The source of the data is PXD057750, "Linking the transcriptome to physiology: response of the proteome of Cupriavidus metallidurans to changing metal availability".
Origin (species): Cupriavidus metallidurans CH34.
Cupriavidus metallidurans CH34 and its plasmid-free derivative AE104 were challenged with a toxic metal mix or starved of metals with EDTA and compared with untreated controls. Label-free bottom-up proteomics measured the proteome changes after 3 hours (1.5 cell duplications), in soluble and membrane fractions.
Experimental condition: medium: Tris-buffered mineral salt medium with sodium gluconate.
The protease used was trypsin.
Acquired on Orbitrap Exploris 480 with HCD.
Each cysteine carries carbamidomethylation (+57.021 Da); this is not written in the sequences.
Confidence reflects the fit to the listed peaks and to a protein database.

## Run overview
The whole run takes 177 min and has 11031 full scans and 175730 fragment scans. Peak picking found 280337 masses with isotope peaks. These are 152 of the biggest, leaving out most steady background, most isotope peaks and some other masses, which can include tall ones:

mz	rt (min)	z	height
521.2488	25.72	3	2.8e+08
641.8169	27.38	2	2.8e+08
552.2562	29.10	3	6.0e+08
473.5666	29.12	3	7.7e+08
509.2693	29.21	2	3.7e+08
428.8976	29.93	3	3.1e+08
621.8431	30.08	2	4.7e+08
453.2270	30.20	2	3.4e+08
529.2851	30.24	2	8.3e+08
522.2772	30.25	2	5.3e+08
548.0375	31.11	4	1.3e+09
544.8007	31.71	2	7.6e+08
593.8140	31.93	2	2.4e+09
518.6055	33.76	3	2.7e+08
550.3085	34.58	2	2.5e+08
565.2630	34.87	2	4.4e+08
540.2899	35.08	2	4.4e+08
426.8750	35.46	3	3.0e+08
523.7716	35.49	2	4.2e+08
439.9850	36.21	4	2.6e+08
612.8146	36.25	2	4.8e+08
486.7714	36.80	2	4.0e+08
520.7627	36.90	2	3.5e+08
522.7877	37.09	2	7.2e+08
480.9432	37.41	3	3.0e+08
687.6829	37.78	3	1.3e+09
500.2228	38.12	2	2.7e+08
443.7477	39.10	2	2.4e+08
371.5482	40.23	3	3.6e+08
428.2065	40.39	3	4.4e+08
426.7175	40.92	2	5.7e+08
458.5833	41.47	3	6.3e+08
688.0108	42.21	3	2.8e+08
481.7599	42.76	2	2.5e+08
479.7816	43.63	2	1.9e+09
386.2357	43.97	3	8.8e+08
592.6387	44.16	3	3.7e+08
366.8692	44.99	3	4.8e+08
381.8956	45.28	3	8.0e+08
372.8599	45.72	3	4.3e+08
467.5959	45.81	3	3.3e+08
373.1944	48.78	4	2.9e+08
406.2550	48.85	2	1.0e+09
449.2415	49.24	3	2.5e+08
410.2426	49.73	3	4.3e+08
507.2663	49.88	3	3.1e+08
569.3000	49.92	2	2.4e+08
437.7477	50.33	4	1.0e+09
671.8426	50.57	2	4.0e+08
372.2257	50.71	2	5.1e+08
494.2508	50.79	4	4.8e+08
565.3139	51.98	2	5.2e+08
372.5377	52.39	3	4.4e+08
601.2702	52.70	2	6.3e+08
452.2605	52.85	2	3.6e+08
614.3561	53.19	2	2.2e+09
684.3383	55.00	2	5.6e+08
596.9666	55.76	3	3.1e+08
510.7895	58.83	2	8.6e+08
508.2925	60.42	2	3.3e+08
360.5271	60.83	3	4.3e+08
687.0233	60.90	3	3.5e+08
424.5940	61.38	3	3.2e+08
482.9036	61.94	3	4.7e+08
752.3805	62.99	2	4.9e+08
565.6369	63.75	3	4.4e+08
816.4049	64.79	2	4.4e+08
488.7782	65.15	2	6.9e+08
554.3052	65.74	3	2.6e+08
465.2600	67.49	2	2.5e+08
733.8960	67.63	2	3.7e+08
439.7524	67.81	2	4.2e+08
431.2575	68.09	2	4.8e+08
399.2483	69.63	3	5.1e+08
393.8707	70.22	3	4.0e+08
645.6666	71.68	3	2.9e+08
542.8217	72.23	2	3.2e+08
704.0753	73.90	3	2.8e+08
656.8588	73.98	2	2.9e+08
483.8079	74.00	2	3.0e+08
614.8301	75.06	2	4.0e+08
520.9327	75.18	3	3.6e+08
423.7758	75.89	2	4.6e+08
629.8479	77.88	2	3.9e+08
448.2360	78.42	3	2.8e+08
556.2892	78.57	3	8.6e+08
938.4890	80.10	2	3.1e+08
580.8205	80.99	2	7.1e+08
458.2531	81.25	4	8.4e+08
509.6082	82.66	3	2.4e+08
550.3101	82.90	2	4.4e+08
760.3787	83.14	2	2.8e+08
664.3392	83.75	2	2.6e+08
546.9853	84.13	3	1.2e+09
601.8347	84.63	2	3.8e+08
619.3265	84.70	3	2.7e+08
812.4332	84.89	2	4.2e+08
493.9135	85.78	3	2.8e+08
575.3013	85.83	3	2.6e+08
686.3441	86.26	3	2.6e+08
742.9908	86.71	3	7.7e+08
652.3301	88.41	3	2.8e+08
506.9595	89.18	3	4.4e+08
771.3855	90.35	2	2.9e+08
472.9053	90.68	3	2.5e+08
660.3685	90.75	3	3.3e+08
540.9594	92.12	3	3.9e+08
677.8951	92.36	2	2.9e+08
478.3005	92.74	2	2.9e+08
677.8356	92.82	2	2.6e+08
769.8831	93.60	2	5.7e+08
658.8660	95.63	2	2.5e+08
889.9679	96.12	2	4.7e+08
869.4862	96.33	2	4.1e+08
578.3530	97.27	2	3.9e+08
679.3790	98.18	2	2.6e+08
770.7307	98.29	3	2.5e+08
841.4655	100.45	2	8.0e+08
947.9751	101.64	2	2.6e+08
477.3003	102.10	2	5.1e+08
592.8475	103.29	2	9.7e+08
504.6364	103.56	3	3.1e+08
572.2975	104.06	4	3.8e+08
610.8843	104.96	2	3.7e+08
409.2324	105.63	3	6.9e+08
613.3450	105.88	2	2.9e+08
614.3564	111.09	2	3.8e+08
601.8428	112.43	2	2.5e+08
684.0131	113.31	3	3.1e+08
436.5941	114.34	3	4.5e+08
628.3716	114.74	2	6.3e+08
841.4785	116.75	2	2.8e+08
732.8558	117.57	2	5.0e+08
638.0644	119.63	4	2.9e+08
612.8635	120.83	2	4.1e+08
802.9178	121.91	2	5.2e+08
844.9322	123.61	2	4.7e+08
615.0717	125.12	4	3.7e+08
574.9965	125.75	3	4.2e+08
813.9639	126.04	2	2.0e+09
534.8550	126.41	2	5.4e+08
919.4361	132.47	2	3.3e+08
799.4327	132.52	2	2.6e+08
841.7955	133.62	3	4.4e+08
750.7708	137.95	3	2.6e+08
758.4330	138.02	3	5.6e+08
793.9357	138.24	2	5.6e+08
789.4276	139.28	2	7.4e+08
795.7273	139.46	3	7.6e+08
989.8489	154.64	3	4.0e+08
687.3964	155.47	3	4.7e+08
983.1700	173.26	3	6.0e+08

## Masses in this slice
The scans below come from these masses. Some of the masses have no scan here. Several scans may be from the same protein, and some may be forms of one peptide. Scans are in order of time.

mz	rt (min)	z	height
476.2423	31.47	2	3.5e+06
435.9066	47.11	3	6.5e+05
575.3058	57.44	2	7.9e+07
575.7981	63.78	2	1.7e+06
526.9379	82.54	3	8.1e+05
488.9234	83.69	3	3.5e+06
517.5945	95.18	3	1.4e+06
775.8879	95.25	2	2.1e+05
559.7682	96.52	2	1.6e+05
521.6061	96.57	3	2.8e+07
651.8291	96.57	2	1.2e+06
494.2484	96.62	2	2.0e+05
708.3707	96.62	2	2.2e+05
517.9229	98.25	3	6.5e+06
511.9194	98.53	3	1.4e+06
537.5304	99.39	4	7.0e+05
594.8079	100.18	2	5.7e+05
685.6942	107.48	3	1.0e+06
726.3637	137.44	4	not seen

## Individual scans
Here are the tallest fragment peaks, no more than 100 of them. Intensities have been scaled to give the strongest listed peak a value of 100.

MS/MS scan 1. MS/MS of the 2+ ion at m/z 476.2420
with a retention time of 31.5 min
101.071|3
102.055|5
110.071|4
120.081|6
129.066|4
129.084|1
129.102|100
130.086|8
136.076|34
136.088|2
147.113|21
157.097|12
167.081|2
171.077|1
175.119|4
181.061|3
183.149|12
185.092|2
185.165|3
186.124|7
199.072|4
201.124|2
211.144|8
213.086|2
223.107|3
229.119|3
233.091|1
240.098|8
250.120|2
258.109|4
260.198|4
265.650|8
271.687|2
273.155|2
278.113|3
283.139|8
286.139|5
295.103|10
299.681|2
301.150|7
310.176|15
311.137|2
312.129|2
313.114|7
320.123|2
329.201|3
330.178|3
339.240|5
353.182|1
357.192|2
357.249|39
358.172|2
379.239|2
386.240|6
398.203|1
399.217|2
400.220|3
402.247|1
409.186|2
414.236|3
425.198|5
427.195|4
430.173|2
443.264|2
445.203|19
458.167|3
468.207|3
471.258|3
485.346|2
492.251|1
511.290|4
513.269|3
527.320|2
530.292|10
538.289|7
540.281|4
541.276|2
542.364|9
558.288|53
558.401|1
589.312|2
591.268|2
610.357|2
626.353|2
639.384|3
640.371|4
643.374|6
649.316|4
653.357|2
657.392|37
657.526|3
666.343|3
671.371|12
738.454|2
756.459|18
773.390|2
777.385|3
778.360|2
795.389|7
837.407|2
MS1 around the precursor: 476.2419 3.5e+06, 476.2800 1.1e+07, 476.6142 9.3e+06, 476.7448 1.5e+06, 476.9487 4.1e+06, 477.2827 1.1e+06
Assigned peaks: {"101.071": "Imm-Q", "102.055": "Imm-E", "129.102": "a2", "130.086": "y1-NH3", "136.076": "Imm-Y", "147.113": "y1", "157.097": "b2", "286.139": "b3", "310.176": "y2", "398.203": "y6 2+", "425.198": "y3", "538.289": "y4", "649.316": "y5-NH3", "666.343": "y5", "777.385": "y6-H2O", "778.360": "y6-NH3", "795.389": "y6"}
Candidate: GVEQIDYK - 99%
From: Small ribosomal subunit protein bS18 (rpsR, Q1LLX0)

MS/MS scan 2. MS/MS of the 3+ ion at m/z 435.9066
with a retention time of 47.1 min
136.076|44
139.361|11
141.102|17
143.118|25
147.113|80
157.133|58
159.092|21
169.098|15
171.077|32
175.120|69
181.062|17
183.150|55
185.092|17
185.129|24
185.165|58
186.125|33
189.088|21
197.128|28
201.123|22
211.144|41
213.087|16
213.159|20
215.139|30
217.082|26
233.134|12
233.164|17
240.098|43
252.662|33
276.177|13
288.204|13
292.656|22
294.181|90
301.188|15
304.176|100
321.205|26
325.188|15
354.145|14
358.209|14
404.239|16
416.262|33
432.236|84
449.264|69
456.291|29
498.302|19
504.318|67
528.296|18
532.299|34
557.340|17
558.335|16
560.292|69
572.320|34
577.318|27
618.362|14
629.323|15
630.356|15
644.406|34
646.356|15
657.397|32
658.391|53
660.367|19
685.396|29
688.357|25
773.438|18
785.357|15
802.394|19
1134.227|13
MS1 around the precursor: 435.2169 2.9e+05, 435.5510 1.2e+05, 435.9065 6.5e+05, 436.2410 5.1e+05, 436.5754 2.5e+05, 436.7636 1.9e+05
Assigned peaks: {"147.113": "y1", "252.662": "y4 2+", "294.181": "y2", "304.176": "b2", "325.188": "int. NPL", "404.239": "a3", "432.236": "b3", "504.318": "y4", "532.299": "a4", "560.292": "b4", "618.362": "y5", "688.357": "b5", "802.394": "b6"}
Candidate: RFQQQNPLFK - 99%
From: Small ribosomal subunit protein bS18 (rpsR, Q1LLX0)

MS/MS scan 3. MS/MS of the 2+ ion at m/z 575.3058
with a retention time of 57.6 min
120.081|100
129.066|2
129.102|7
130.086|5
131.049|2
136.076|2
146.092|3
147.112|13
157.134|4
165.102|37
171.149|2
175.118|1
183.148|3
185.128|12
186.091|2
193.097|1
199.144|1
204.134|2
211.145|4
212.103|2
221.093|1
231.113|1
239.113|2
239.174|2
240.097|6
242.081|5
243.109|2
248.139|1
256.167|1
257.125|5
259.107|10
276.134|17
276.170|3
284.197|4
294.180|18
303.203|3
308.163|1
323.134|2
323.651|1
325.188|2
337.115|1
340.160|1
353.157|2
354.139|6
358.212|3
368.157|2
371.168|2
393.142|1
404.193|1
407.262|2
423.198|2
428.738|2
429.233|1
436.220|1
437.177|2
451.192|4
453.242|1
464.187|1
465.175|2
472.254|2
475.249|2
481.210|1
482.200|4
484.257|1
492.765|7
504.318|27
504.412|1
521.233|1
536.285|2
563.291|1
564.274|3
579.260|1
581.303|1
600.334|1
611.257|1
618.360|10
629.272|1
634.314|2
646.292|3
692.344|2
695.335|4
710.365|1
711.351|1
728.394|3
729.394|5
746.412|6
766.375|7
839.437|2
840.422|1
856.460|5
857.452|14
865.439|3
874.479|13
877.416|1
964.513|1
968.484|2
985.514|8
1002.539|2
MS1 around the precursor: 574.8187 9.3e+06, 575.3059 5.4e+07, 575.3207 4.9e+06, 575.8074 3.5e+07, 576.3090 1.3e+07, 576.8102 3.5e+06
Compared with scan 2, this peptide measures about 156.10 Da lighter. The peaks in common include that scan's y1, y2, y4 and y5. Moved by the same mass: that scan's b3 to 276.134 (b2 here), b4 to 404.193 (b3 here), b6 to 646.292 (b5 here).
Assigned peaks: {"120.081": "Imm-F", "129.102": "y1-H2O", "130.086": "y1-NH3", "147.112": "y1", "183.148": "int. PL-CO", "211.145": "int. PL", "212.103": "int. NP", "243.109": "int. QN", "248.139": "a2", "257.125": "int. QQ", "259.107": "b2-NH3", "276.134": "b2", "276.170": "y2-H2O", "294.180": "y2", "325.188": "int. NPL", "340.160": "int. QNP", "358.212": "int. PLF", "371.168": "int. QQN", "404.193": "b3", "407.262": "y3", "429.233": "y7-NH3 2+", "453.242": "int. QNPL", "472.254": "int. NPLF", "504.318": "y4", "618.360": "y5", "629.272": "b5-NH3", "646.292": "b5", "729.394": "y6-NH3", "746.412": "y6", "857.452": "y7-NH3", "874.479": "y7", "985.514": "y8-NH3", "1002.539": "y8"}
Candidate: FQQQNPLFK - 99%
From: Small ribosomal subunit protein bS18 (rpsR, Q1LLX0)
Looks chimeric with: IAVVAGYGDVGK, charge 2, m/z 574.82; its peaks: b2 185.128, y2 204.134, b3 284.197, y3 303.203, y5 475.249, y7 695.335, y8 766.375, y9 865.439, y10 964.513

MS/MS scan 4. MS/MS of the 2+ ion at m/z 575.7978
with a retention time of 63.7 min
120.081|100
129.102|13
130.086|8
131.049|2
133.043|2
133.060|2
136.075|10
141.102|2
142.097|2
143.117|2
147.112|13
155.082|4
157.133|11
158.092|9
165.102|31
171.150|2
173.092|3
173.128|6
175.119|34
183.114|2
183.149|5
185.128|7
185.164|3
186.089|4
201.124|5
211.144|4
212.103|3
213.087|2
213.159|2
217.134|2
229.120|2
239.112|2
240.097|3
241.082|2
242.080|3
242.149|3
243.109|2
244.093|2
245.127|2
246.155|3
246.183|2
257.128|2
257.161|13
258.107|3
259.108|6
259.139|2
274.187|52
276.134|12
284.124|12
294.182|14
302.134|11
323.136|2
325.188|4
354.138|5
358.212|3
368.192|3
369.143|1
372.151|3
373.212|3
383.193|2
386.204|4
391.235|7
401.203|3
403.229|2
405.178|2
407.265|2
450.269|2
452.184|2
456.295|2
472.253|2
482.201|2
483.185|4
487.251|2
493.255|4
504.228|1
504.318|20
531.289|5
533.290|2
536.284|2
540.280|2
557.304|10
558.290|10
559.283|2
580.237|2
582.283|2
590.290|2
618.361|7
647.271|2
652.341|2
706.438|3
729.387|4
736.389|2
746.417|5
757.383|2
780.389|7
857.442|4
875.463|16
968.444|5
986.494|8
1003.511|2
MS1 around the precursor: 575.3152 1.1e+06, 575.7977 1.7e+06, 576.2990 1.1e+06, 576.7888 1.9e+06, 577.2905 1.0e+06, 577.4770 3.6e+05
Against scan 3, this peptide measures about 0.98 Da heavier. Shared peaks include that scan's b2, y1, y2, y3, y4, y5 and y6. Shifted by that mass: scan 3's b3 to 405.178, b5 to 647.271, y7 to 875.463, y8 to 1003.511.
Assigned peaks: {"120.081": "Imm-F", "129.102": "y1-H2O", "130.086": "y1-NH3", "147.112": "y1", "259.108": "b2-NH3", "276.134": "b2", "294.182": "y2", "325.188": "int. NPL", "358.212": "int. PLF", "372.151": "int. Q[+0.9840]QN", "405.178": "b3", "407.265": "y3", "472.253": "int. NPLF", "504.318": "y4", "618.361": "y5", "647.271": "b5", "729.387": "y6-NH3", "746.417": "y6", "875.463": "y7", "986.494": "y8-NH3", "1003.511": "y8"}
Candidate: FQQ[+0.9840]QNPLFK - 99%
From: Small ribosomal subunit protein bS18 (rpsR, Q1LLX0)

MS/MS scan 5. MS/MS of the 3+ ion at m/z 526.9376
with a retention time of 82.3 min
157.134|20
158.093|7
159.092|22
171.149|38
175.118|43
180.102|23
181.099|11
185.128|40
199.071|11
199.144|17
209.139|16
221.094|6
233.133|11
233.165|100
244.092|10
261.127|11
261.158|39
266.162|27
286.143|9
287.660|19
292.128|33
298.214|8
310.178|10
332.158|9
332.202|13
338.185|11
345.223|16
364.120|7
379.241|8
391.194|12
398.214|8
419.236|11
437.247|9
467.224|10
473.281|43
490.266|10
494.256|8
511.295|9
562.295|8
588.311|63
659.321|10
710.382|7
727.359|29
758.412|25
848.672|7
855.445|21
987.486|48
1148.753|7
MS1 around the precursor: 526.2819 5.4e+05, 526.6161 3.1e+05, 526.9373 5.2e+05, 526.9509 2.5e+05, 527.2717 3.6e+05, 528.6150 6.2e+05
Assigned peaks: {"233.165": "a2", "261.158": "b2", "298.214": "int. LAL", "332.202": "b3", "379.241": "int. LHK", "398.214": "y3", "467.224": "int. TDLH", "494.256": "y8 2+", "511.295": "y4", "987.486": "y8"}
Candidate: FLALM[+15.9949]PYTDLHKN - 90%
From: Small ribosomal subunit protein bS18 (rpsR, Q1LLX0)

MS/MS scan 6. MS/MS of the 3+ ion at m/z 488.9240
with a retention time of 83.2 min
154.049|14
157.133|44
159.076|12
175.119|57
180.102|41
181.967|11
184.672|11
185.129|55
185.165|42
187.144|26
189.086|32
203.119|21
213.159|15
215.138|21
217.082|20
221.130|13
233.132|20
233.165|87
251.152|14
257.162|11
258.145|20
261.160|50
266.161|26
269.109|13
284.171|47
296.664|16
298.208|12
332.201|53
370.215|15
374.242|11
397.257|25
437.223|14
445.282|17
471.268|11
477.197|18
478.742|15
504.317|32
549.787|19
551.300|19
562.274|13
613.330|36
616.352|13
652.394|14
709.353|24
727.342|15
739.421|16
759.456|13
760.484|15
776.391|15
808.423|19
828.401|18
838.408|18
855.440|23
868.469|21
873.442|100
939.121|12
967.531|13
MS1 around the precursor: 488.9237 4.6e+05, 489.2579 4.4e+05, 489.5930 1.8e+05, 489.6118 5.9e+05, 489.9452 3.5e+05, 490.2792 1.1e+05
Relative to scan 5, this peptide measures about 114.04 Da lighter. Recurring here: scan 5's b2 and b3. Shifted by that mass: scan 5's y3 to 284.171 (y2 here), y4 to 397.257 (y3 here), y8 to 873.442 (y7 here).
Assigned peaks: {"233.165": "a2", "261.160": "b2", "266.161": "y2-H2O", "284.171": "y2", "332.201": "b3", "397.257": "y3", "437.223": "y7 2+", "445.282": "b4", "477.197": "int. PYTD", "613.330": "y5", "727.342": "int. PYTDLH", "776.391": "y6", "855.440": "y7-H2O", "873.442": "y7"}
Candidate: FLALM[+15.9949]PYTDLHK - 99%
From: Small ribosomal subunit protein bS18 (rpsR, Q1LLX0)

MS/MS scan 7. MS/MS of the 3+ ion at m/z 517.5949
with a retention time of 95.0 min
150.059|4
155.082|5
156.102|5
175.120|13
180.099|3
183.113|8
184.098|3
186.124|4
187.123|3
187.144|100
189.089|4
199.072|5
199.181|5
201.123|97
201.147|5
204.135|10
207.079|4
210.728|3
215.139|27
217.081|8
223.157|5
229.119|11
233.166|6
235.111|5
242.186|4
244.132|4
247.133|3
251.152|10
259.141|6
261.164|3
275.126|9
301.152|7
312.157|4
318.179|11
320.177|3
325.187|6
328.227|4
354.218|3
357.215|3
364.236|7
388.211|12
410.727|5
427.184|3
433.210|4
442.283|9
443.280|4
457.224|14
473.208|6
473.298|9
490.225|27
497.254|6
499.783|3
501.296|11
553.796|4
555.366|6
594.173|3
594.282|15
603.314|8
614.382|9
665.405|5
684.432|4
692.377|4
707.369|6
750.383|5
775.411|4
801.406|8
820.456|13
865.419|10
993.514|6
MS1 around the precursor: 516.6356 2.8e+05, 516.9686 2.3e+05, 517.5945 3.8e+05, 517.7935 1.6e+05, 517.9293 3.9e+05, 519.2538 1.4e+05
Assigned peaks: {"186.124": "y2-H2O", "201.123": "a2", "204.135": "y2", "229.119": "b2", "301.152": "y3-NH3", "318.179": "y3", "357.215": "int. LKD", "427.184": "b4-H2O", "433.210": "y4", "473.208": "y5-NH3", "490.225": "y5", "497.254": "y9 2+", "553.796": "y10 2+", "603.314": "y6", "750.383": "y7", "801.406": "b7", "865.419": "y8", "993.514": "y9"}
Candidate: DLDTLKDFIGDNGK - 99%
From: Small ribosomal subunit protein bS18 (rpsR, Q1LLX0)

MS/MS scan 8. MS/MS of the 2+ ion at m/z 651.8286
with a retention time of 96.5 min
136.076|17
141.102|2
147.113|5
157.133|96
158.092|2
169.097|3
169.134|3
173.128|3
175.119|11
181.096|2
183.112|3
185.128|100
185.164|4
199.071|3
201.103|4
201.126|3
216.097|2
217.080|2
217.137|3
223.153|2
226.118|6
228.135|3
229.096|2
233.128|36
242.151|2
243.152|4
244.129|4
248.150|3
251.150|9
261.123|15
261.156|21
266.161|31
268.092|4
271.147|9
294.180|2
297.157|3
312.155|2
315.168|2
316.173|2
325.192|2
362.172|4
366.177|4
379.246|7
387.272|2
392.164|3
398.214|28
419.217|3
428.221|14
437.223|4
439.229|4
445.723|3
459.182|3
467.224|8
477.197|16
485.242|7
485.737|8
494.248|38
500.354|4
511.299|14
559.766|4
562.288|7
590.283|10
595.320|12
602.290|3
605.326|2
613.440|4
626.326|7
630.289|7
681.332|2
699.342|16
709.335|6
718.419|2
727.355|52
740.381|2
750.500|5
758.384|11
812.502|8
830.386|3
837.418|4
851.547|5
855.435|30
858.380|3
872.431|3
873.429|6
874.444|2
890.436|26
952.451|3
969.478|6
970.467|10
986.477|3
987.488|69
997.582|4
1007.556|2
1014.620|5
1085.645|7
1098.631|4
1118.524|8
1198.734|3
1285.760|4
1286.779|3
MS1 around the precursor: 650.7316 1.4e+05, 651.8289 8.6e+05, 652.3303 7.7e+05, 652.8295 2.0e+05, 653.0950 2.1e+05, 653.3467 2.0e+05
Relative to scan 5, this peptide measures about 276.15 Da lighter. The peaks in common include that scan's y3, y4, y8 and y8 2+.
Assigned peaks: {"136.076": "Imm-Y", "157.133": "a2", "185.128": "b2", "199.071": "int. TD-H2O", "217.080": "int. TD", "223.153": "int. LH-CO", "233.128": "int. PY-CO", "244.129": "y2-NH3", "251.150": "int. LH", "261.123": "int. PY", "261.156": "y2", "266.161": "int. HK", "316.173": "b3", "362.172": "int. PYT", "366.177": "int. DLH", "379.246": "int. LHK", "392.164": "int. MPY", "398.214": "y3", "445.723": "y7 2+", "467.224": "int. TDLH", "477.197": "int. PYTD", "485.242": "y8-H2O 2+", "485.737": "y8-NH3 2+", "494.248": "y8 2+", "511.299": "y4", "559.766": "y9 2+", "590.283": "int. PYTDL", "626.326": "y5", "872.431": "y7-H2O", "890.436": "y7", "969.478": "y8-H2O", "970.467": "y8-NH3", "987.488": "y8", "1118.524": "y9"}
Candidate: ALMPYTDLHKN - 99%
From: Small ribosomal subunit protein bS18 (rpsR, Q1LLX0)

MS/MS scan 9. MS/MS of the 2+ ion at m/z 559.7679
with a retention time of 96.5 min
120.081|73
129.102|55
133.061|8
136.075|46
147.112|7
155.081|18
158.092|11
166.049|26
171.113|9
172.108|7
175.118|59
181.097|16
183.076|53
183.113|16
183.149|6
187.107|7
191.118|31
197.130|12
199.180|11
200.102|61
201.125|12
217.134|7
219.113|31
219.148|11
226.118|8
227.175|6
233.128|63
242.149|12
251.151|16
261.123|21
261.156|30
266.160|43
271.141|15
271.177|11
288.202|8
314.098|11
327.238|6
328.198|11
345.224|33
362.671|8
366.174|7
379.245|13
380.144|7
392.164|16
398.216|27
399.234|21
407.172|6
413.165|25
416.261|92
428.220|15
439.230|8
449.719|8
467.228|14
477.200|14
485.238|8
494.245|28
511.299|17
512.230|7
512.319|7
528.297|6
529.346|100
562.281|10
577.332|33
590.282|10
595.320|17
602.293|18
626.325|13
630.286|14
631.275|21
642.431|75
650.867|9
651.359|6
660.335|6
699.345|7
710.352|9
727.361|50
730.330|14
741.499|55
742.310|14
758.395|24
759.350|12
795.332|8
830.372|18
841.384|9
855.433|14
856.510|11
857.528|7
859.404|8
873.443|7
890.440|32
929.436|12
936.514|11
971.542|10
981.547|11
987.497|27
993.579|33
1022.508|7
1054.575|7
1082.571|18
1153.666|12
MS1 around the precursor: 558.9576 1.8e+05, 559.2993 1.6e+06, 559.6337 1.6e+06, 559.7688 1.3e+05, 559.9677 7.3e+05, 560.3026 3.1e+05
Against scan 8, the neutral mass is about 184.12 Da lighter. Recurring here: scan 8's y2, y3, y4, y5, y7, y8 and y8 2+.
Assigned peaks: {"133.061": "y1", "136.075": "Imm-Y", "261.156": "y2", "392.164": "b3", "398.216": "y3", "485.238": "b8-NH3 2+", "494.245": "y8 2+", "511.299": "y4", "626.325": "y5", "710.352": "y6-NH3", "727.361": "y6", "890.440": "y7", "987.497": "y8"}
Candidate: MPYTDLHKN - 99%
From: Small ribosomal subunit protein bS18 (rpsR, Q1LLX0)

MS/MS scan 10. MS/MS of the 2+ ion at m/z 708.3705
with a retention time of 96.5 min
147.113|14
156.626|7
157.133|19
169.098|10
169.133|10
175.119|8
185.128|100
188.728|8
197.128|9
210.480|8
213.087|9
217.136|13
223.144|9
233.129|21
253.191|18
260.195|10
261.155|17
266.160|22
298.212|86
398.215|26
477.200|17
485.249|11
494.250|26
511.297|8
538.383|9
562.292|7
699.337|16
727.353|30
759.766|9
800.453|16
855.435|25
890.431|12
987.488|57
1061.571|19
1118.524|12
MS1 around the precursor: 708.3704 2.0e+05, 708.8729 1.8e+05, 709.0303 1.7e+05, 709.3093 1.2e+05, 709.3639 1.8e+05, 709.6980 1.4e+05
Against scan 8, the neutral mass is about 113.08 Da heavier. The peaks in common include that scan's y2, y3, y4, y7, y8, y8 2+ and y9. Moved by the same mass: that scan's b2 to 298.212 (b3 here).
Assigned peaks: {"157.133": "a2", "185.128": "b2", "261.155": "y2", "266.160": "int. HK", "298.212": "b3", "398.215": "y3", "477.200": "int. PYTD", "494.250": "y8 2+", "511.297": "y4", "890.431": "y7", "987.488": "y8", "1118.524": "y9"}
Candidate: LALMPYTDLHKN - 99%
From: Small ribosomal subunit protein bS18 (rpsR, Q1LLX0)

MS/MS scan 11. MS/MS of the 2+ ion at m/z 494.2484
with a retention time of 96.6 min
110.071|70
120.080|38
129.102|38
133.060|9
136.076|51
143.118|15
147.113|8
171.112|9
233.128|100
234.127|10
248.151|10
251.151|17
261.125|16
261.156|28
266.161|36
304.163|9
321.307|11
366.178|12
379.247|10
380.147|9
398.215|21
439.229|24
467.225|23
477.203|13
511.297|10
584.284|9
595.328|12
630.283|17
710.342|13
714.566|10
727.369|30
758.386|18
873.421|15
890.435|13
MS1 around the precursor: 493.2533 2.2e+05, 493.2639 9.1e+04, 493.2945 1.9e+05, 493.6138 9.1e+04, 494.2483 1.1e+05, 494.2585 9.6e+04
Compared with scan 9, the neutral mass is about 131.04 Da lighter. The peaks in common include scan 9's y1, y2, y3, y4, y6 and y7. Shifted by that mass: that scan's b3 to 261.125 (b2 here).
Assigned peaks: {"110.071": "Imm-H", "133.060": "y1", "136.076": "Imm-Y", "233.128": "a2", "251.151": "int. LH", "261.125": "b2", "261.156": "y2", "266.161": "int. HK", "366.178": "int. DLH", "379.247": "int. LHK", "380.147": "int. YTD", "398.215": "y3", "467.225": "int. TDLH", "477.203": "b4", "511.297": "y4", "710.342": "y6-NH3", "727.369": "y6", "873.421": "y7-NH3", "890.435": "y7"}
Candidate: PYTDLHKN - 99%
From: Small ribosomal subunit protein bS18 (rpsR, Q1LLX0)

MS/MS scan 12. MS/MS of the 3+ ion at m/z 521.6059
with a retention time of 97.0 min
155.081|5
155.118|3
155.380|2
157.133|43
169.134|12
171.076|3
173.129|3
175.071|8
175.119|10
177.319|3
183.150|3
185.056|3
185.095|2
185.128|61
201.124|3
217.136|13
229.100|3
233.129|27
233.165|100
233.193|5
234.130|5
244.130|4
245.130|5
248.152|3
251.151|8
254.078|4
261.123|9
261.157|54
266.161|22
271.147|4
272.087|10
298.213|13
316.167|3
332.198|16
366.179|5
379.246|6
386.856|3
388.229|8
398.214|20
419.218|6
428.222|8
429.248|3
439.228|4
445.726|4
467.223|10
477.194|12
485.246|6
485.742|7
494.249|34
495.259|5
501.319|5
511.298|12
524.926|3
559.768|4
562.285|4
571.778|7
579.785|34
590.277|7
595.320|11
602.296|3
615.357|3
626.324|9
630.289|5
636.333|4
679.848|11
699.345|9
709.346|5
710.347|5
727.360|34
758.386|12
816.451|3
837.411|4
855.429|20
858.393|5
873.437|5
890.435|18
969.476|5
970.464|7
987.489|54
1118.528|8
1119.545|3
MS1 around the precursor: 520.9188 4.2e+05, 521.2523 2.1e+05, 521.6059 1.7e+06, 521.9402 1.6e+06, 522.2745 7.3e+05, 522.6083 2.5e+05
Compared with scan 5, the neutral mass is about 16.00 Da lighter. Recurring here: scan 5's b2, b3, y3, y4, y8 and y8 2+.
Assigned peaks: {"157.133": "int. LA-CO", "185.128": "int. LA", "217.136": "int. LM-CO", "229.100": "int. MP", "233.129": "int. PY-CO", "233.165": "a2", "244.130": "y2-NH3", "245.130": "int. LM", "251.151": "int. LH", "261.123": "int. PY", "261.157": "b2", "266.161": "int. HK", "298.213": "int. LAL", "316.167": "int. ALM", "332.198": "b3", "366.179": "int. DLH", "379.246": "int. LHK", "398.214": "y3", "445.726": "y7 2+", "467.223": "int. TDLH", "477.194": "int. PYTD", "485.246": "y8-H2O 2+", "494.249": "y8 2+", "511.298": "y4", "559.768": "y9 2+", "626.324": "y5", "710.347": "y6-NH3", "890.435": "y7", "969.476": "y8-H2O", "970.464": "y8-NH3", "987.489": "y8", "1118.528": "y9"}
Candidate: FLALMPYTDLHKN - 99%
From: Small ribosomal subunit protein bS18 (rpsR, Q1LLX0)

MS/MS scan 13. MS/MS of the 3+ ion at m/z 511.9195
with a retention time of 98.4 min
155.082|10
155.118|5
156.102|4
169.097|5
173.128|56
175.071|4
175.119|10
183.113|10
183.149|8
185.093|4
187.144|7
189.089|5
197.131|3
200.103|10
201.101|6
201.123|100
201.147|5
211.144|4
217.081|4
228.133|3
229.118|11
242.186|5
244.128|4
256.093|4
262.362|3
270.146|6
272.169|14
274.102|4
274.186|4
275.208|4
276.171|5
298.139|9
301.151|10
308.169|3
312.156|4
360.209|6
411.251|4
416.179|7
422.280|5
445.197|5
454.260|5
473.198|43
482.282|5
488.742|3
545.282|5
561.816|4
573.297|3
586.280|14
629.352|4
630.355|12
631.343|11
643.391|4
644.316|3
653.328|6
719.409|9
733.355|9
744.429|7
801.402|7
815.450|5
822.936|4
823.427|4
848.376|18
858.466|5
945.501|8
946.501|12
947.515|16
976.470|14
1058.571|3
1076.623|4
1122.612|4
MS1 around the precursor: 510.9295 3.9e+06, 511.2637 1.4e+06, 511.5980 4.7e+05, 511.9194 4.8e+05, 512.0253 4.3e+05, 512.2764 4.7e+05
Compared with scan 7, this peptide measures about 17.03 Da lighter. Recurring here: that scan's b2 and b7. Moved by the same mass: that scan's y3 to 301.151, y4 to 416.179, y5 to 473.198, y6 to 586.280, y7 to 733.355.
Assigned peaks: {"189.089": "int. DT-CO", "201.123": "a2", "217.081": "int. DT", "229.118": "b2", "242.186": "int. LK", "244.128": "int. KD", "301.151": "y3", "416.179": "y4", "445.197": "b4", "473.198": "y5", "488.742": "y9 2+", "545.282": "y10 2+", "586.280": "y6", "644.316": "y12-H2O 2+", "653.328": "y12 2+", "733.355": "y7", "801.402": "b7", "848.376": "y8", "976.470": "y9"}
Candidate: DLDTLKDFIGDN[-17.0265]GK - 70%
From: Small ribosomal subunit protein bS18 (rpsR, Q1LLX0), if the peptide is right

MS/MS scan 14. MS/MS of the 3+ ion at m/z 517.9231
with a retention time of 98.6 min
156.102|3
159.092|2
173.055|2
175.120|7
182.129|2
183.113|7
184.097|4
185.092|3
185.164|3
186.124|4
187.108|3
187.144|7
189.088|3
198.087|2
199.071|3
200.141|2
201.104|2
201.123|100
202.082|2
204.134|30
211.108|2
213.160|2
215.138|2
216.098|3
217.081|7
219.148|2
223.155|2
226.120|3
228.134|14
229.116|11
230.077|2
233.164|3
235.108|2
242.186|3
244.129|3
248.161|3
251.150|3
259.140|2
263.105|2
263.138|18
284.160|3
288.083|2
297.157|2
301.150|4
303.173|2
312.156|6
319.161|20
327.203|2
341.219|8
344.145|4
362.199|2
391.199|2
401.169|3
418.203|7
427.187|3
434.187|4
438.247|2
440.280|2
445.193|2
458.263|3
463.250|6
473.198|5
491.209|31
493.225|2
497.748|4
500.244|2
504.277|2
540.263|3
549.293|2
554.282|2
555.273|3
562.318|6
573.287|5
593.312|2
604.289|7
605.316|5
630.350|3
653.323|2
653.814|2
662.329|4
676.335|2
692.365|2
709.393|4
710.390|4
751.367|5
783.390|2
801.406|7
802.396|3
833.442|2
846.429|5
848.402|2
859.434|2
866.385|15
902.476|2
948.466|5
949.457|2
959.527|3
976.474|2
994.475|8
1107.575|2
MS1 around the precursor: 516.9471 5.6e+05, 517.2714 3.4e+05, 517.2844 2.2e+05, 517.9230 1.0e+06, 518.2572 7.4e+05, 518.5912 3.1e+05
Compared with scan 7, this peptide measures about 0.98 Da heavier. Recurring here: that scan's b2, b7 and y2. Moved by the same mass: that scan's y3 to 319.161, y4 to 434.187, y5 to 491.209, y6 to 604.289, y7 to 751.367.
Assigned peaks: {"173.055": "int. GD", "186.124": "y2-H2O", "187.108": "y2-NH3", "187.144": "int. TL-CO", "189.088": "int. DT-CO", "199.071": "int. DT-H2O", "201.123": "a2", "204.134": "y2", "211.108": "b2-H2O", "215.138": "int. TL", "217.081": "int. DT", "229.116": "b2", "242.186": "int. LK", "244.129": "int. KD", "288.083": "int. GDN[+0.9840]", "301.150": "y3-H2O", "319.161": "y3", "344.145": "b3", "391.199": "int. KDF", "401.169": "int. IGDN[+0.9840]", "427.187": "b4-H2O", "434.187": "y4", "445.193": "b4", "458.263": "int. DTLK", "473.198": "y5-H2O", "491.209": "y5", "497.748": "y9 2+", "540.263": "b5-H2O", "554.282": "y10 2+", "604.289": "y6", "653.323": "y12-H2O 2+", "653.814": "y12-NH3 2+", "662.329": "y12 2+", "751.367": "y7", "783.390": "b7-H2O", "801.406": "b7", "866.385": "y8", "948.466": "b8", "976.474": "y9-H2O", "994.475": "y9", "1107.575": "y10"}
Candidate: DLDTLKDFIGDN[+0.9840]GK - 99%
From: Small ribosomal subunit protein bS18 (rpsR, Q1LLX0)

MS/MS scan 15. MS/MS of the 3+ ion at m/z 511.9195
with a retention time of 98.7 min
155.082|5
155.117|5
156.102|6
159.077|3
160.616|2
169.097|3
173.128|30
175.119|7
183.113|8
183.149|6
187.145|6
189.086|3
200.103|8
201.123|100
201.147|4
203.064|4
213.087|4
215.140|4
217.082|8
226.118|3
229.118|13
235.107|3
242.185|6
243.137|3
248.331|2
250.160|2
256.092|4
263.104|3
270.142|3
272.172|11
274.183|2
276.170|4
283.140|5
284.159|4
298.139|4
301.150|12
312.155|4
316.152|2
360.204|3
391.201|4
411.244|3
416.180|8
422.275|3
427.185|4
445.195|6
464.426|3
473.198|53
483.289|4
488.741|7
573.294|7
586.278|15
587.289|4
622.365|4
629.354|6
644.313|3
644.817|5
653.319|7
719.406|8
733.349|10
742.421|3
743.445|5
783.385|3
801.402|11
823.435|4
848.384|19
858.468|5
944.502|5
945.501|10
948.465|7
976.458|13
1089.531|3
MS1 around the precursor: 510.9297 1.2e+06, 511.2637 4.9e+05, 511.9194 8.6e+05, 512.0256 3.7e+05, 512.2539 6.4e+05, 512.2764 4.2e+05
Relative to scan 7, this peptide measures about 17.03 Da lighter. Shared peaks include that scan's b2 and b7. Shifted by that mass: scan 7's y3 to 301.150, y4 to 416.180, y5 to 473.198, y6 to 586.278, y7 to 733.349.
Assigned peaks: {"187.145": "int. TL-CO", "189.086": "int. DT-CO", "201.123": "a2", "215.140": "int. TL", "217.082": "int. DT", "229.118": "b2", "235.107": "int. DF-CO", "242.185": "int. LK", "263.104": "int. DF", "283.140": "y3-H2O", "301.150": "y3", "316.152": "a3", "416.180": "y4", "427.185": "b4-H2O", "445.195": "b4", "473.198": "y5", "488.741": "y9 2+", "586.278": "y6", "587.289": "y11-NH3 2+", "644.313": "y12-H2O 2+", "644.817": "y12-NH3 2+", "653.319": "y12 2+", "733.349": "y7", "783.385": "b7-H2O", "801.402": "b7", "848.384": "y8", "948.465": "b8", "976.458": "y9"}
Candidate: DLDTLKDFIGDN[-17.0265]GK - 70%
From: Small ribosomal subunit protein bS18 (rpsR, Q1LLX0), if the peptide is right

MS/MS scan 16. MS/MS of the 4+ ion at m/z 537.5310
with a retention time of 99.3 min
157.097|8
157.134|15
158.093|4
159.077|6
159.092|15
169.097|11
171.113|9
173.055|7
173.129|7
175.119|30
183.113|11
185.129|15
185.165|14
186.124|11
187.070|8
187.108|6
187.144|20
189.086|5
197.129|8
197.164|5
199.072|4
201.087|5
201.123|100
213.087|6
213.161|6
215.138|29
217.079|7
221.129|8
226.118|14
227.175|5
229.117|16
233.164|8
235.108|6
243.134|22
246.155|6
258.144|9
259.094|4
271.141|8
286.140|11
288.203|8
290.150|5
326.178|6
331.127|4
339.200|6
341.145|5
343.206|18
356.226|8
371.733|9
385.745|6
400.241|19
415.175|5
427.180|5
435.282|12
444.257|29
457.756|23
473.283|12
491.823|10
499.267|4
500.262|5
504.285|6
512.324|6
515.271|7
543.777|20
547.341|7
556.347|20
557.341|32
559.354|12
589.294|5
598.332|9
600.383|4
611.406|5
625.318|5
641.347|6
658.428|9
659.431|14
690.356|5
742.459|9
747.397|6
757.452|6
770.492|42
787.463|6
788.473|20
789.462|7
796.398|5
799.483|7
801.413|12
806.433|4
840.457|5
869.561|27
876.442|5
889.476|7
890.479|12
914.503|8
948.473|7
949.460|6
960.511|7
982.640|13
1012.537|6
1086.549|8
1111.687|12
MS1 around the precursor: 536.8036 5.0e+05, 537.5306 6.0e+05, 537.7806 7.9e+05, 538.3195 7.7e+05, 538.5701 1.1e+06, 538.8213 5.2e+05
Assigned peaks: none made
Candidate: unknown

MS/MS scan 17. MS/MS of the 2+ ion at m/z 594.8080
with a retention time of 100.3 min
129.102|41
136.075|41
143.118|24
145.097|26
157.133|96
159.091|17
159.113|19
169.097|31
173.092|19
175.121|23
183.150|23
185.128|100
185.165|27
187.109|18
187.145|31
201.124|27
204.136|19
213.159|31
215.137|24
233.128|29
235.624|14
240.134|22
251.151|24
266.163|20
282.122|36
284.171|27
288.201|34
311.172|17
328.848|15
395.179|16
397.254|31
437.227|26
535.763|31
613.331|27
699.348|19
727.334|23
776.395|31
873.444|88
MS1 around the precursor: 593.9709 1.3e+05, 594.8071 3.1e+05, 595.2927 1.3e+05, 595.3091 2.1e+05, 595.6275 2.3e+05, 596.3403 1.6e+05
Compared with scan 8, this peptide measures about 114.04 Da lighter. The peaks in common include that scan's b2. Moved by the same mass, divided by the ion's charge: scan 8's y3 to 284.171 (y2 here), y4 to 397.254 (y3 here), y7 to 776.395 (y6 here), y8 to 873.444 (y7 here), y8 2+ to 437.227 (y7 2+ here).
Assigned peaks: {"129.102": "y1-H2O", "136.075": "Imm-Y", "157.133": "a2", "185.128": "b2", "251.151": "int. LH", "266.163": "y2-H2O", "284.171": "y2", "397.254": "y3", "437.227": "y7 2+", "613.331": "y5", "776.395": "y6", "873.444": "y7"}
Candidate: ALMPYTDLHK - 99%
From: Small ribosomal subunit protein bS18 (rpsR, Q1LLX0)

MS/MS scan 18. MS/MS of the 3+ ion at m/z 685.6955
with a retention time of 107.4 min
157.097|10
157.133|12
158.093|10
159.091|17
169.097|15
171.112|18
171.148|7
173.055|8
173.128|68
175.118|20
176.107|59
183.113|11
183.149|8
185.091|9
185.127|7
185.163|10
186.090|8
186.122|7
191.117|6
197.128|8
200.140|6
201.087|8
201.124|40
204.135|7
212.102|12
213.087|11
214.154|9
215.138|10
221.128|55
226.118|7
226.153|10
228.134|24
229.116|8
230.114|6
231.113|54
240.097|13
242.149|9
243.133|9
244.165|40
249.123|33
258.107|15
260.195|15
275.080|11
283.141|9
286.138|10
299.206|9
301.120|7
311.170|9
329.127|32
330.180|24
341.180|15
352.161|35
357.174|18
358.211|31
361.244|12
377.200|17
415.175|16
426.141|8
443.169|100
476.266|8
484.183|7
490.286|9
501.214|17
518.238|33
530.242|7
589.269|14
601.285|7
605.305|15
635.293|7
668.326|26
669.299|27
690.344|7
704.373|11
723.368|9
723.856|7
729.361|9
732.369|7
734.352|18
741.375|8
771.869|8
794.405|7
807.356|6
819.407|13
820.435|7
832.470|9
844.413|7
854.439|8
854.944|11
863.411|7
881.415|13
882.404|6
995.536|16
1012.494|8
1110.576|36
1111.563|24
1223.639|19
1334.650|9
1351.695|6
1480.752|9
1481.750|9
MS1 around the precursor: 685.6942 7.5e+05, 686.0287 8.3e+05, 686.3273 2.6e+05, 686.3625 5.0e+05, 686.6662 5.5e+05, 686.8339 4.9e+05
Assigned peaks: {"221.128": "a2", "228.134": "int. VAG", "231.113": "b2-H2O", "249.123": "b2", "260.195": "y2", "286.138": "int. GVE", "330.180": "b3-H2O", "357.174": "int. VEQ", "361.244": "y3", "476.266": "y4", "704.373": "b7", "732.369": "y12-NH3 2+", "832.470": "y7", "854.439": "y15 2+", "854.944": "y15 2+ iso1", "995.536": "y8", "1110.576": "y9", "1223.639": "y10", "1334.650": "b12-NH3", "1351.695": "b12", "1480.752": "y12", "1481.750": "y12 iso1"}
Candidate: FTVAGVEQIDYKDLDTLK - 99%
From: Small ribosomal subunit protein bS18 (rpsR, Q1LLX0)

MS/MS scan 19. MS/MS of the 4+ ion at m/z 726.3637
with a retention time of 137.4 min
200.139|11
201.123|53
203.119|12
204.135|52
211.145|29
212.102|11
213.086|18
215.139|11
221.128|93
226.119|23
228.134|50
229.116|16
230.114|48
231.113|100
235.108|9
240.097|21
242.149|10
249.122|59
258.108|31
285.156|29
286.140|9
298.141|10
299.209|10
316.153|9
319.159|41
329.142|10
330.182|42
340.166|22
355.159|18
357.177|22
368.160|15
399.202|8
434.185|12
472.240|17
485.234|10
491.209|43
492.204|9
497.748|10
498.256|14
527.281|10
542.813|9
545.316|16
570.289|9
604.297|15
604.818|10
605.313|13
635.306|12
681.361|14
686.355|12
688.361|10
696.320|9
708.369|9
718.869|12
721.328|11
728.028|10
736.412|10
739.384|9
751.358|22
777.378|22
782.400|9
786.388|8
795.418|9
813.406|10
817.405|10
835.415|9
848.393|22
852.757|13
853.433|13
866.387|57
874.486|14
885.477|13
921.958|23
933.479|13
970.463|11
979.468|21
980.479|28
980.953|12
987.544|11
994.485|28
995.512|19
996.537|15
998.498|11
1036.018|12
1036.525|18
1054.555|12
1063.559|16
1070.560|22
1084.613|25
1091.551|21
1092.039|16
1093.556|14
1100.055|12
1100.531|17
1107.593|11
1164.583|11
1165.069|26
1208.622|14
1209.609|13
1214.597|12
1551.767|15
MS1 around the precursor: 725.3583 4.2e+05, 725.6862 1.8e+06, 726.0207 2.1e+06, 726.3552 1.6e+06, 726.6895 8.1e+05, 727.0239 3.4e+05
Against scan 14, the neutral mass is about 1350.68 Da heavier. Recurring here: that scan's y3, y4, y5, y6, y7, y8, y9 and y9 2+.
Assigned peaks: {"201.123": "int. TV", "204.135": "y2", "215.139": "int. TL", "221.128": "a2", "228.134": "int. VAG", "230.114": "int. EQ-CO", "231.113": "b2-H2O", "240.097": "int. EQ-H2O", "242.149": "int. QI", "249.122": "b2", "258.108": "int. EQ", "286.140": "int. GVE", "319.159": "y3", "330.182": "b3-H2O", "357.177": "int. VEQ", "434.185": "y4", "472.240": "int. KDLD", "491.209": "y5", "497.748": "y9 2+", "604.297": "y6", "604.818": "y11 2+", "686.355": "b7-H2O", "718.869": "y13 2+", "751.358": "y7", "848.393": "y8-H2O", "866.387": "y8", "921.958": "y16 2+", "970.463": "y17-H2O 2+", "979.468": "y17 2+", "994.485": "y9", "1036.018": "y18 2+", "1036.525": "y18 2+ iso1", "1091.551": "y19-NH3 2+", "1100.055": "y19 2+", "1164.583": "y20 2+", "1208.622": "y11", "1551.767": "y14"}
Candidate: FTVAGVEQIDYKDLDTLKDFIGDN[+0.9840]GK - 99%
From: Small ribosomal subunit protein bS18 (rpsR, Q1LLX0)

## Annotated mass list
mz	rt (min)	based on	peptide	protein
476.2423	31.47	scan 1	GVEQIDYK	rpsR
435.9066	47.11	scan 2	RFQQQNPLFK	rpsR
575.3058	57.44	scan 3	FQQQNPLFK	rpsR
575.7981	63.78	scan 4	FQQ[+0.9840]QNPLFK	rpsR
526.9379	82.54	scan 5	FLALM[+15.9949]PYTDLHKN	rpsR
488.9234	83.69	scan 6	FLALM[+15.9949]PYTDLHK	rpsR
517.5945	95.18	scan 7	DLDTLKDFIGDNGK	rpsR
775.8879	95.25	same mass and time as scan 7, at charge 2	DLDTLKDFIGDNGK	rpsR
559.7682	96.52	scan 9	MPYTDLHKN	rpsR
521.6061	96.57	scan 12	FLALMPYTDLHKN	rpsR
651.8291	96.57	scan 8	ALMPYTDLHKN	rpsR
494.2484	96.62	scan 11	PYTDLHKN	rpsR
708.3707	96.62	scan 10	LALMPYTDLHKN	rpsR
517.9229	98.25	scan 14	DLDTLKDFIGDN[+0.9840]GK	rpsR
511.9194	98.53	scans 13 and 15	DLDTLKDFIGDN[-17.0265]GK (uncertain)	rpsR, if the peptide is right
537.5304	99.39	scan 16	unlabelled	-
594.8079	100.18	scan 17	ALMPYTDLHK	rpsR
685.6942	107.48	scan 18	FTVAGVEQIDYKDLDTLK	rpsR
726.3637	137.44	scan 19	FTVAGVEQIDYKDLDTLKDFIGDN[+0.9840]GK	rpsR

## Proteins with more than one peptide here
- Scans 1, 2, 3, 4, 5, 6, 7, 8, 9, 10, 11, 12, 14, 17, 18 and 19: 13 peptides of Small ribosomal subunit protein bS18 (rpsR, Q1LLX0). These scans cover residues 13-22, 29-54 and 80-92 of its 92 residues. Scans 13 and 15 may belong here too.